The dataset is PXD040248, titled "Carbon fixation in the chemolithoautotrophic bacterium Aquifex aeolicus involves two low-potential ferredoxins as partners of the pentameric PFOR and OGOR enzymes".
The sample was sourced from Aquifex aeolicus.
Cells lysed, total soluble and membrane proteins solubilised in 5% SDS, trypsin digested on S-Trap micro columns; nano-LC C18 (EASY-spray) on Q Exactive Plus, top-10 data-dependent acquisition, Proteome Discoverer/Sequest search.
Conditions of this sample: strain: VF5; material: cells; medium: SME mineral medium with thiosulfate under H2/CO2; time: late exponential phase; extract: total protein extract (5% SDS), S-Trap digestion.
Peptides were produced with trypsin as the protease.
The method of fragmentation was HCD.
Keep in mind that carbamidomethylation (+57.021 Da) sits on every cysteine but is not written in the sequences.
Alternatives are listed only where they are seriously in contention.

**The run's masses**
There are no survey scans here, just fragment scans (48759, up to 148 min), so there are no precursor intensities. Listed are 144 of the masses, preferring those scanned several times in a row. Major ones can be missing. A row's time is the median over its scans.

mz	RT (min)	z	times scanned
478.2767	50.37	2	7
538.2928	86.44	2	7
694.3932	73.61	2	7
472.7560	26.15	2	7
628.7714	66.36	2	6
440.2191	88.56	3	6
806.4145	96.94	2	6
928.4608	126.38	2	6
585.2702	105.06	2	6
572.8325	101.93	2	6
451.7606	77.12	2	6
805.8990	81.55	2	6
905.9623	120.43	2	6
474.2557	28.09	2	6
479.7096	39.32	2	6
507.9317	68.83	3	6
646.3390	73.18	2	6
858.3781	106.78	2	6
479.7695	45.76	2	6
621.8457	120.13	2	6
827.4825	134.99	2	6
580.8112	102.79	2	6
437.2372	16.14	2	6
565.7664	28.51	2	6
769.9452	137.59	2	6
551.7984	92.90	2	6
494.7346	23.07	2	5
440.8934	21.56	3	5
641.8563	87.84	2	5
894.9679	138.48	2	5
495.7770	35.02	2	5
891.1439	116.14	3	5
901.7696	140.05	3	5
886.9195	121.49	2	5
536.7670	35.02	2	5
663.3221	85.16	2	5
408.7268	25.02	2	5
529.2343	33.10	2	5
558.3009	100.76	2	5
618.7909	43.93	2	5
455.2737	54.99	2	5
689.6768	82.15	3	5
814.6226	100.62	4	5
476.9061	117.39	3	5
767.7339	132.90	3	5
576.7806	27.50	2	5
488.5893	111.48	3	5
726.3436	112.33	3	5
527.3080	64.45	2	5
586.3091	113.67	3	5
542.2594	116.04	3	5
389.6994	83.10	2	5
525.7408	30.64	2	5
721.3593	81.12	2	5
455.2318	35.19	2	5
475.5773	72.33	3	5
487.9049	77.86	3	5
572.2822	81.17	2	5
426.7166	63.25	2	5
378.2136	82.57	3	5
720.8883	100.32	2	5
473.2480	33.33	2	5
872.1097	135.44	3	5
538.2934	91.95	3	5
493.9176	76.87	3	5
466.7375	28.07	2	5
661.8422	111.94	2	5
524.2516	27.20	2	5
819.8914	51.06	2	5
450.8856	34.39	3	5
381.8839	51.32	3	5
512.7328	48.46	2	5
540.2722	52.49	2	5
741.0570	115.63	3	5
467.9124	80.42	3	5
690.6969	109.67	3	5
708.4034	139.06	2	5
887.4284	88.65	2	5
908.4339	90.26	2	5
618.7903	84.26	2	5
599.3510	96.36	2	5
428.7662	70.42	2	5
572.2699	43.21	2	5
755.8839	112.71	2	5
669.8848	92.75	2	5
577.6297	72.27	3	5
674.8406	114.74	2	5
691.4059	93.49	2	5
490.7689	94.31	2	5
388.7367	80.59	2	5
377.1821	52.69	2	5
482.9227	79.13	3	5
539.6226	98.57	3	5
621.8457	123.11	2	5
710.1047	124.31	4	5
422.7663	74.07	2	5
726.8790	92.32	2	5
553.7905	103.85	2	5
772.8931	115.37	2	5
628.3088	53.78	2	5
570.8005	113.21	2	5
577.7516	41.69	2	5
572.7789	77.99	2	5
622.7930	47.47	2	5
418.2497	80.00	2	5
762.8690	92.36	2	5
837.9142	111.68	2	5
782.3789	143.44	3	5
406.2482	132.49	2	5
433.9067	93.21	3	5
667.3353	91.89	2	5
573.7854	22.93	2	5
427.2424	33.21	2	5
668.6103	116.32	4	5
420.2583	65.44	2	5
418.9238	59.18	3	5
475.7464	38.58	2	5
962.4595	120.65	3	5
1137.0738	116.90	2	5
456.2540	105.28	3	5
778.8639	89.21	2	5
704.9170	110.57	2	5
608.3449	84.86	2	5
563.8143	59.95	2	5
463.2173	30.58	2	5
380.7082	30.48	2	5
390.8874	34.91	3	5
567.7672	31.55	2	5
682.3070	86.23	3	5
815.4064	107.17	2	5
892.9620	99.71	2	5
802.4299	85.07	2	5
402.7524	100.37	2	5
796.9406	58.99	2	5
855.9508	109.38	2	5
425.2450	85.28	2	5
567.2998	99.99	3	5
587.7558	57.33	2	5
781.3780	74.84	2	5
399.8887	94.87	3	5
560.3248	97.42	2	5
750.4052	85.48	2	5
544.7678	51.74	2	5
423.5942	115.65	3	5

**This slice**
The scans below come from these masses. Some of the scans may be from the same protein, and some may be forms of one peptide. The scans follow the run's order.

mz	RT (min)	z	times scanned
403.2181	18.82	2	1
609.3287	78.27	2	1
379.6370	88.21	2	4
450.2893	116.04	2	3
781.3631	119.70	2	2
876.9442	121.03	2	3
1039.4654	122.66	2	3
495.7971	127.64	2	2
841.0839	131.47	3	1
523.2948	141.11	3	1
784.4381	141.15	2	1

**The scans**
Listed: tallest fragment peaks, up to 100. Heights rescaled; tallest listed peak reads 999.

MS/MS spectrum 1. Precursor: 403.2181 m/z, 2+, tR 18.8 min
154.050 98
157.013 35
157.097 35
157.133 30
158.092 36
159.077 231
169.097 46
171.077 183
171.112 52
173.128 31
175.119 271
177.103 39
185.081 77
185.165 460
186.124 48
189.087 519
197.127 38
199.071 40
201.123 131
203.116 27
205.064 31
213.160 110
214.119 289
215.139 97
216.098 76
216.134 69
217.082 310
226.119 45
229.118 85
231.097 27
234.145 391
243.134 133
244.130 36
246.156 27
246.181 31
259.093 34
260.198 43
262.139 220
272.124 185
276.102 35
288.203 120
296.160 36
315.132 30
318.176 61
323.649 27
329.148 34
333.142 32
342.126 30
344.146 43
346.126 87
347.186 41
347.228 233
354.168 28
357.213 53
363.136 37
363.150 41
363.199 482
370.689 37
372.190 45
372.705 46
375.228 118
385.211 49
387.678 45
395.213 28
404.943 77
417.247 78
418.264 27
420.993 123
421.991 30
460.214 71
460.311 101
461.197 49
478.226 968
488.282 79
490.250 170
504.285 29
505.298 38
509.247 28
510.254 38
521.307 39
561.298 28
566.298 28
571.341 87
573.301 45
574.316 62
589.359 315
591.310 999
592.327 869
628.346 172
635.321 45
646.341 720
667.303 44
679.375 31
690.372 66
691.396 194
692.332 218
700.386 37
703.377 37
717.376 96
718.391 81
Rank 1: SEEIISK
Match probability: 98%
Protein: Aminomethyltransferase (gcvT, O67441)
Labelled peaks: a2 (189.09) | b2-18 (199.07) | y2-18 (216.13) | b2 (217.08) | y2 (234.15) | b3 (346.13) | y3 (347.23) | y4 (460.31) | y5-18 (571.34) | y5 (589.36) | y6-18 (700.39) | y6 (718.39)
Another precursor seems to contribute: IVSSGTLK (2+, m/z 402.74): b2 (213.16) | y2 (260.20) | y4 (418.26) | y5 (505.30) | y6 (592.33) | y7 (691.40)

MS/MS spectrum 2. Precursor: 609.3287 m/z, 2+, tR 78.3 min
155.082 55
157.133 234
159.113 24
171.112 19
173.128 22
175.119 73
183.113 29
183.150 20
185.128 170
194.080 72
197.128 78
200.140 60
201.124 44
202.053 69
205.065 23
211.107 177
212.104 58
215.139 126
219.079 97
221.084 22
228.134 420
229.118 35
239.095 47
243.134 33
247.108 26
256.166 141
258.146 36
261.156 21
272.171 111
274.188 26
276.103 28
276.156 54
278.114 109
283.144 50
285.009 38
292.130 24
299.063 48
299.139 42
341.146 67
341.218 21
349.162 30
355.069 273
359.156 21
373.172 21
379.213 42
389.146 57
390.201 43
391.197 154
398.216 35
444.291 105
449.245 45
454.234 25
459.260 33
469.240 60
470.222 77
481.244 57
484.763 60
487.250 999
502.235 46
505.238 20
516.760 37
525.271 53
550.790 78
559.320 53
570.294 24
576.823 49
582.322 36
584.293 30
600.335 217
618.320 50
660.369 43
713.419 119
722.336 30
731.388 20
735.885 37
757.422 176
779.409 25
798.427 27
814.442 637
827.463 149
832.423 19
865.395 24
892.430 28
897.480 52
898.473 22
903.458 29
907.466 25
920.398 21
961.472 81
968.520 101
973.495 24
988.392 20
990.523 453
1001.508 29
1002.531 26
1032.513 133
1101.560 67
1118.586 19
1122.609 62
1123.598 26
Rank 1: VQYNLLPNEK
Match probability: 99%
Protein: Aminomethyltransferase (gcvT, O67441)
Labelled peaks: a2 (200.14) | b2-17 (211.11) | PN internal (212.10) | b2 (228.13) | y2-18 (258.15) | y2 (276.16) | YN internal (278.11) | QY internal (292.13) | PNE internal (341.15) | NLL internal (341.22) | y3-17 (373.17) | y3 (390.20) | b3 (391.20) | y4-18 (469.24) | y4-17 (470.22) | y4 (487.25) | b4 (505.24) | y9-18^2 (550.79) | y5-18 (582.32) | y5 (600.34) | b5 (618.32) | y6 (713.42) | y7 (827.46) | y8-17 (973.50) | y8 (990.52) | y9-17 (1101.56) | y9 (1118.59)
Another precursor seems to contribute: AIAM[Oxidation]GPTDGLVR (2+, m/z 608.82): y1 (175.12) | b2 (185.13) | b3 (256.17) | y2 (274.19) | y4 (444.29) | y5 (559.32) | y6 (660.37) | y7 (757.42) | y8 (814.44) | y9 (961.47) | y10 (1032.51)

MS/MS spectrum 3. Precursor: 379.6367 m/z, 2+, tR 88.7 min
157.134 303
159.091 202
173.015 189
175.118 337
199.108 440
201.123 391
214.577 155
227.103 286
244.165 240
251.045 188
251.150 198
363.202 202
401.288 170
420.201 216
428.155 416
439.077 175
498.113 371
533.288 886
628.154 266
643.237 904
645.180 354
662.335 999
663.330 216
Rank 1: not identified

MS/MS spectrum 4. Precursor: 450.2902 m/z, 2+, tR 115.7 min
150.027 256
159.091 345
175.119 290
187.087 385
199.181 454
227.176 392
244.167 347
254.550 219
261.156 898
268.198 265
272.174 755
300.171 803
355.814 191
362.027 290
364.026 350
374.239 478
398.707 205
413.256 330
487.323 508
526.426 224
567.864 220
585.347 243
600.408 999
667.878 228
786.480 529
Rank 1: LWLIINK
Match probability: 99%
Protein: AAA domain-containing protein (aq_1404, O67404)
Labelled peaks: immonium W (159.09) | LI-28 internal (199.18) | LI internal (227.18) | y4^2 (244.17) | y2 (261.16) | a2 (272.17) | b2 (300.17) | y3 (374.24) | b3 (413.26) | y4 (487.32) | y5 (600.41) | y6 (786.48)

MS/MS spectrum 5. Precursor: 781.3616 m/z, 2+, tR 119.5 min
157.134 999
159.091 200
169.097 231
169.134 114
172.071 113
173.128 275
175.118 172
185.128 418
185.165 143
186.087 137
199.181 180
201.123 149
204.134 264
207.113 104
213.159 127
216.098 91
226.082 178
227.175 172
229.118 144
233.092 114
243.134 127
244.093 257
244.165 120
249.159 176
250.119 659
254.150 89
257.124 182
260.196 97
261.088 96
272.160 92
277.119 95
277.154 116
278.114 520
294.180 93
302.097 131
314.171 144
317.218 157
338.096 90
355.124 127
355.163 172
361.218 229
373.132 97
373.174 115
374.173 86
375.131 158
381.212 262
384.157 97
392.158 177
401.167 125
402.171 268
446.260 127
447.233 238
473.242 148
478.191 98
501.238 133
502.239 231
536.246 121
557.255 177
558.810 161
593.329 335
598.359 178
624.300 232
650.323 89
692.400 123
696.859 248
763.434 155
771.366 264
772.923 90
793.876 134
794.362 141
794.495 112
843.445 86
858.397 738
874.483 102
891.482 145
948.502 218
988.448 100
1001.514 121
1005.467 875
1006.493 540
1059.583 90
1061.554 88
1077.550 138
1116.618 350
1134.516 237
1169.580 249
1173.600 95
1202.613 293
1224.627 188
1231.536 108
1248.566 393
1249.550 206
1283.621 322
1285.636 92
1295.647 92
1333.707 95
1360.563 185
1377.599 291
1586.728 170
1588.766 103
Rank 1: AIENEFSFNESFK
Match probability: 99%
Protein: AAA domain-containing protein (aq_1404, O67404)
Labelled peaks: a2 (157.13) | b2 (185.13) | y2-17 (277.15) | y2 (294.18) | b3 (314.17) | ENE-18 internal (355.12) | ENE internal (373.13) | y3 (381.21) | NEFS internal (478.19) | b5 (557.26) | y5 (624.30) | y6 (771.37) | y7 (858.40) | y8-17 (988.45) | y8 (1005.47) | y9 (1134.52) | y10-17 (1231.54) | y10 (1248.57) | y11-17 (1360.56) | y11 (1377.60)
Another precursor seems to contribute: NYNYDQAVFELGK (2+, m/z 780.87): y2 (204.13) | b2 (278.11) | y3 (317.22) | b3 (392.16) | y4 (446.26) | y5 (593.33) | y6 (692.40) | y7 (763.43) | y10 (1169.58) | y11 (1283.62)

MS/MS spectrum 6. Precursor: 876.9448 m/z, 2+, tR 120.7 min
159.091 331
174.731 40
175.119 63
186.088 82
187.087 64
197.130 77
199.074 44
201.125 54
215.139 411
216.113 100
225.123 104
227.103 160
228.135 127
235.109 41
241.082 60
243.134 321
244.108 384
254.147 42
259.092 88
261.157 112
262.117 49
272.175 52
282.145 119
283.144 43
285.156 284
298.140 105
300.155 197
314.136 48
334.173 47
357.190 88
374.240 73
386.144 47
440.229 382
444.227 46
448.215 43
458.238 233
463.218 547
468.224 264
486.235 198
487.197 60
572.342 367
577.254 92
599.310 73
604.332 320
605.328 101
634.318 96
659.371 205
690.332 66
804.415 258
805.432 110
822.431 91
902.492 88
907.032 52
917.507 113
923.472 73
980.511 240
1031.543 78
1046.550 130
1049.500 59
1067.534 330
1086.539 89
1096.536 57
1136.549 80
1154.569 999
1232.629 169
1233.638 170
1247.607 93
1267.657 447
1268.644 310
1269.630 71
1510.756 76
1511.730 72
Rank 1: EIGWISSGTYSPTLNK
Match probability: 99%
Protein: Aminomethyltransferase (gcvT, O67441)
Labelled peaks: immonium W (159.09) | IS internal (201.13) | a2 (215.14) | GW-28 internal (216.11) | b2-18 (225.12) | LN internal (228.14) | b2 (243.13) | GW internal (244.11) | y2 (261.16) | b3-18 (282.15) | b3 (300.16) | IGW internal (357.19) | y3 (374.24) | GWIS internal (444.23) | a4 (458.24) | b4-18 (468.22) | b4 (486.24) | y5 (572.34) | b5 (599.31) | y12^2 (634.32) | y6 (659.37) | y7-18 (804.42) | y7 (822.43) | y8 (923.47) | y9 (980.51) | y10 (1067.53) | y11-18 (1136.55) | y11 (1154.57) | y12 (1267.66) | y14 (1510.76)

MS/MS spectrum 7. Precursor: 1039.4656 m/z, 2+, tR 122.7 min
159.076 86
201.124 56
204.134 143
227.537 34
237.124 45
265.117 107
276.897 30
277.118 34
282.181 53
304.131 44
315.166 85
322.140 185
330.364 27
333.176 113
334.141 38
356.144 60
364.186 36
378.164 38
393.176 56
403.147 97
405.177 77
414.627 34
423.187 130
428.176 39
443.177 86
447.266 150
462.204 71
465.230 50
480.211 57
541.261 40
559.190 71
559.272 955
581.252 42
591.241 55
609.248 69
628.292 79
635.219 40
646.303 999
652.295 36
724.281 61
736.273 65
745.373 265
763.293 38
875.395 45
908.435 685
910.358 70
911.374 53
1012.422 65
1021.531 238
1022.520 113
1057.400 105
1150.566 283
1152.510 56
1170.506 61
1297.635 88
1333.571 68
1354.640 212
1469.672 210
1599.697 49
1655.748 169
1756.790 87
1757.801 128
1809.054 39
Rank 1: TGYTGEDGFEIYVSPEEGK
Match probability: 99%
Protein: Aminomethyltransferase (gcvT, O67441)
Labelled peaks: b2 (159.08) | y2 (204.13) | YT-28 internal (237.12) | YT internal (265.12) | FE internal (277.12) | b3-18 (304.13) | y3-18 (315.17) | b3 (322.14) | y3 (333.18) | GFE internal (334.14) | PEE internal (356.14) | TGED internal (403.15) | b4-18 (405.18) | b4 (423.19) | SPEE internal (443.18) | b5-18 (462.20) | b5 (480.21) | y5-18 (541.26) | y5 (559.27) | b6-18 (591.24) | b6 (609.25) | y6-18 (628.29) | y6 (646.30) | b7 (724.28) | y7 (745.37) | b8-18 (763.29) | y8 (908.44) | b9-18 (910.36) | y9 (1021.53) | b10 (1057.40) | y10 (1150.57) | b11 (1170.51) | y11 (1297.64) | b12 (1333.57) | y12 (1354.64) | y13 (1469.67) | y15 (1655.75) | y16 (1756.79) | y16 13C (1757.80)

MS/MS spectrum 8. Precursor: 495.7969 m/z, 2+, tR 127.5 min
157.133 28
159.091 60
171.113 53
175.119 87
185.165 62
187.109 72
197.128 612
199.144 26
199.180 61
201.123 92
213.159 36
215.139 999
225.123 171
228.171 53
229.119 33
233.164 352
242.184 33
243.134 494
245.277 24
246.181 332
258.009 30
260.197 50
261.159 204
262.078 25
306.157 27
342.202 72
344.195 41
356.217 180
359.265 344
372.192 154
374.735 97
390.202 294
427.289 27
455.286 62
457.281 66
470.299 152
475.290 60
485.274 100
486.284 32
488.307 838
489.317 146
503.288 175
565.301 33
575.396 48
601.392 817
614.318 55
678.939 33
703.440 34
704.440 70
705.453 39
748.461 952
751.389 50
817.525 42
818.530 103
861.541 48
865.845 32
Rank 1: ELFLELVK
Match probability: 99%
Protein: Aminomethyltransferase (gcvT, O67441)
Labelled peaks: LV-28 internal (185.17) | LV internal (213.16) | a2 (215.14) | b2-18 (225.12) | y2-18 (228.17) | LF-28 internal (233.16) | b2 (243.13) | y2 (246.18) | LF internal (261.16) | ELV internal (342.20) | LEL internal (356.22) | y3 (359.27) | b3-18 (372.19) | y6^2 (374.74) | b3 (390.20) | LELV internal (455.29) | y4-18 (470.30) | a4 (475.29) | b4-18 (485.27) | y4 (488.31) | b4 (503.29) | y5 (601.39) | b5-18 (614.32) | y6 (748.46) | y7 (861.54)

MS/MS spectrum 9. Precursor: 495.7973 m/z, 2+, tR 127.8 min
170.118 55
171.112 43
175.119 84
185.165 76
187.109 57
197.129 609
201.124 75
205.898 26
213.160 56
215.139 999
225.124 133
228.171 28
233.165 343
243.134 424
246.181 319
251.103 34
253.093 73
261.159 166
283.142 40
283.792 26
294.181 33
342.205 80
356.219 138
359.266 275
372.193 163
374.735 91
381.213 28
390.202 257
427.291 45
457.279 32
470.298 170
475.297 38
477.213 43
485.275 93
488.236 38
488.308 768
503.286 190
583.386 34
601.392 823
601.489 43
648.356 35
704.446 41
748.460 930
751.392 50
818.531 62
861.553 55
The same precursor as scan 8 and at about the same time. Recurring here: that scan's b4, y2, y3, y4, y5, y6, y6^2 and y7.
Rank 1: ELFLELVK
Match probability: 99%
Protein: Aminomethyltransferase (gcvT, O67441)
Labelled peaks: LV-28 internal (185.17) | LV internal (213.16) | a2 (215.14) | b2-18 (225.12) | y2-18 (228.17) | LF-28 internal (233.17) | b2 (243.13) | y2 (246.18) | LF internal (261.16) | ELV internal (342.21) | LEL internal (356.22) | y3 (359.27) | b3-18 (372.19) | y6^2 (374.74) | b3 (390.20) | y4-18 (470.30) | b4-18 (485.28) | y4 (488.31) | b4 (503.29) | y5-18 (583.39) | y5 (601.39) | y6 (748.46) | y7 (861.55)

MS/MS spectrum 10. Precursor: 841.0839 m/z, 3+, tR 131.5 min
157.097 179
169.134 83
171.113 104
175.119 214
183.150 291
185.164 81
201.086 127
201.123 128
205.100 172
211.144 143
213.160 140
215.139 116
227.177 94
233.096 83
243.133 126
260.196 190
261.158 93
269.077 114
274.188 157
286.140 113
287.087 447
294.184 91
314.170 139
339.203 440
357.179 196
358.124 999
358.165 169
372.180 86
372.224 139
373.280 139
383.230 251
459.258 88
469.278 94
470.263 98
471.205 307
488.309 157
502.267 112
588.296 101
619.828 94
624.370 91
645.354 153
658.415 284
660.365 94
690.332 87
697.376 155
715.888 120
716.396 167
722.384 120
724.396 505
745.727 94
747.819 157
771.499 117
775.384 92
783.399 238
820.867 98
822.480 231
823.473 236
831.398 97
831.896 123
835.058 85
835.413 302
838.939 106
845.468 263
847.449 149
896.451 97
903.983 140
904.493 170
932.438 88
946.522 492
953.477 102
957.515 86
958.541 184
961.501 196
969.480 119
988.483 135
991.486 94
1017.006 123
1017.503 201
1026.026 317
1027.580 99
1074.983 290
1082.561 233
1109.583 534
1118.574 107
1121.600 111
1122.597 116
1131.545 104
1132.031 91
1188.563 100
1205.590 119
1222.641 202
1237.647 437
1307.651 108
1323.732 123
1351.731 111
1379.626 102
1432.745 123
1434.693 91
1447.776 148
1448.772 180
Rank 1: FTNFAGWTM[Oxidation]PLQYTSIIEEVR picked at isotope +2
Match probability: 90%
Protein: Aminomethyltransferase (gcvT, O67441)
Labelled peaks: y1 (175.12) | y2 (274.19) | y5 (645.35) | y12-17^2 (715.89) | y12-17^2 13C (716.40) | y12^2 (724.40) | y7 (845.47) | y8 (946.52) | y9 (1109.58) | y10 (1237.65) | y12 (1447.78) | y12 13C (1448.77)

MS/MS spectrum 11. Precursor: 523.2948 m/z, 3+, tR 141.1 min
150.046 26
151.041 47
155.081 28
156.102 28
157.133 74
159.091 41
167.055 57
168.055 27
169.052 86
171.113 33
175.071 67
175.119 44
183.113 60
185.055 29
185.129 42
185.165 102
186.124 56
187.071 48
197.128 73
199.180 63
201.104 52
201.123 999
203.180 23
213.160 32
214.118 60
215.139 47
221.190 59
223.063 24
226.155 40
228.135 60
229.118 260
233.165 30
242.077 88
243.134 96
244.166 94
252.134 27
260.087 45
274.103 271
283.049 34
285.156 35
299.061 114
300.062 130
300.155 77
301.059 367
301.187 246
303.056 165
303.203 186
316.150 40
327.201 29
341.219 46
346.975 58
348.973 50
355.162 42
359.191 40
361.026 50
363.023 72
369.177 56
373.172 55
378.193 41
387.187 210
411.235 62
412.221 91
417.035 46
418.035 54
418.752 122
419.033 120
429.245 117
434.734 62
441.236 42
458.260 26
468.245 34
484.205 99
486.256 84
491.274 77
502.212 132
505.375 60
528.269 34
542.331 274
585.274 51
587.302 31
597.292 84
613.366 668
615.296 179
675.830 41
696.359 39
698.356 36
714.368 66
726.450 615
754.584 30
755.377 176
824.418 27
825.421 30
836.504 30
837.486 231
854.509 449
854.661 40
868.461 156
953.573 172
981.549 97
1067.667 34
Rank 1: DLSGELVQIALQGPK
Match probability: 99%
Protein: Aminomethyltransferase (gcvT, O67441)
Labelled peaks: GP internal (155.08) | IA-28 internal (157.13) | IA internal (185.13) | LV-28 internal (185.17) | GE internal (187.07) | a2 (201.12) | LV internal (213.16) | EL-28 internal (215.14) | y2-18 (226.16) | VQ internal (228.14) | b2 (229.12) | EL internal (243.13) | y2 (244.17) | SGE internal (274.10) | GEL internal (300.16) | y3 (301.19) | b3 (316.15) | LVQ internal (341.22) | b4-18 (355.16) | b4 (373.17) | LSGE internal (387.19) | y4-18 (411.24) | y4-17 (412.22) | y4 (429.25) | b5-18 (484.21) | b5 (502.21) | y5 (542.33) | a6 (587.30) | b6-18 (597.29) | y6 (613.37) | b6 (615.30) | b7-18 (696.36) | b7 (714.37) | y7 (726.45) | b8-18 (824.42) | y8-17 (837.49) | y8 (854.51) | y9 (953.57)

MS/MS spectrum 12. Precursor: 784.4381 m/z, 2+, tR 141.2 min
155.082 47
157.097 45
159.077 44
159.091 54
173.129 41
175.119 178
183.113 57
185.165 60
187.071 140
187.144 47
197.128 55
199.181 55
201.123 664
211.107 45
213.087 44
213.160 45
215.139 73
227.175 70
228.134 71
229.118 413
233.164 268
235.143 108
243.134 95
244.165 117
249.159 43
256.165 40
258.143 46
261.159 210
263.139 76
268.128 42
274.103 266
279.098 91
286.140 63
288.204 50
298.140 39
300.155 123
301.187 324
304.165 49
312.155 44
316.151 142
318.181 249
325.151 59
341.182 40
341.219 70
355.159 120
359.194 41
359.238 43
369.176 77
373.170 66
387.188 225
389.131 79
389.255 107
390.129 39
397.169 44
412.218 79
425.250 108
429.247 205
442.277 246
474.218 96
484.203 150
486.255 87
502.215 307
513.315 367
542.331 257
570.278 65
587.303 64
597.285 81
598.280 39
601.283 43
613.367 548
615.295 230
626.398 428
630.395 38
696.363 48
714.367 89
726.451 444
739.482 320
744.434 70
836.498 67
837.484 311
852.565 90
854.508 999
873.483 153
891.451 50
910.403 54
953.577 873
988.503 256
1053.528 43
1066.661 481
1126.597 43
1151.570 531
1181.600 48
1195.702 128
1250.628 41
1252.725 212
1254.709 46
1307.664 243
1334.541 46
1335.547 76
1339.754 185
Same neutral mass as scan 11, in a different charge state and at about the same time. Shared peaks include scan 11's y2, y3, y4, y5, y6, y7, y8 and y9.
Rank 1: DLSGELVQIALQGPK
Match probability: 99%
Protein: Aminomethyltransferase (gcvT, O67441)
Labelled peaks: GP internal (155.08) | GE-28 internal (159.08) | LV-28 internal (185.17) | GE internal (187.07) | a2 (201.12) | b2-18 (211.11) | LV internal (213.16) | EL-28 internal (215.14) | VQ internal (228.13) | b2 (229.12) | EL internal (243.13) | y2 (244.17) | LSG internal (258.14) | SGE internal (274.10) | b3-18 (298.14) | GEL internal (300.16) | y3 (301.19) | b3 (316.15) | LVQ internal (341.22) | b4-18 (355.16) | b4 (373.17) | LSGE internal (387.19) | y4-17 (412.22) | y4 (429.25) | a5 (474.22) | b5-18 (484.20) | b5 (502.22) | y5 (542.33) | a6 (587.30) | b6-18 (597.29) | y6 (613.37) | b6 (615.30) | b7-18 (696.36) | b7 (714.37) | y7 (726.45) | y8-17 (837.48) | y8 (854.51) | y9 (953.58) | y10 (1066.66) | y11 (1195.70) | y12 (1252.73) | y13 (1339.75)
Another precursor seems to contribute: VYTEDGYVEYDYLILAPGIR (3+, m/z 783.73): y1 (175.12) | b2 (263.14) | y2 (288.20) | y4 (442.28) | y5 (513.32) | y6 (626.40) | y7 (739.48) | y8 (852.57) | b11 (1334.54)

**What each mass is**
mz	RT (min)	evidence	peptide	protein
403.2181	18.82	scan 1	SEEIISK	gcvT
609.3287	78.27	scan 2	VQYNLLPNEK	gcvT
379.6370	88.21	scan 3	unlabelled	-
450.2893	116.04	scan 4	LWLIINK	AAA domain-containing protein (O67404)
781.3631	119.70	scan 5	AIENEFSFNESFK	AAA domain-containing protein (O67404)
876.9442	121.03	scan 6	EIGWISSGTYSPTLNK	gcvT
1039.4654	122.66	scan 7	TGYTGEDGFEIYVSPEEGK	gcvT
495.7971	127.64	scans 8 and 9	ELFLELVK	gcvT
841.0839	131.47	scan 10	FTNFAGWTM[Oxidation]PLQYTSIIEEVR picked at isotope +2	gcvT
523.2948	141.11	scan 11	DLSGELVQIALQGPK	gcvT
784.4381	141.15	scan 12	DLSGELVQIALQGPK	gcvT

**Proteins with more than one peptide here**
- Scans 1, 2, 6, 7, 8, 9, 10, 11 and 12: 7 peptides of Aminomethyltransferase (gcvT, O67441). These scans cover residues 22-42, 84-93, 134-155, 178-204 and 289-304 of its 350 residues.
- Scans 4 and 5: 2 peptides of AAA domain-containing protein (aq_1404, O67404). These scans cover residues 84-96 and 170-176 of its 244 residues.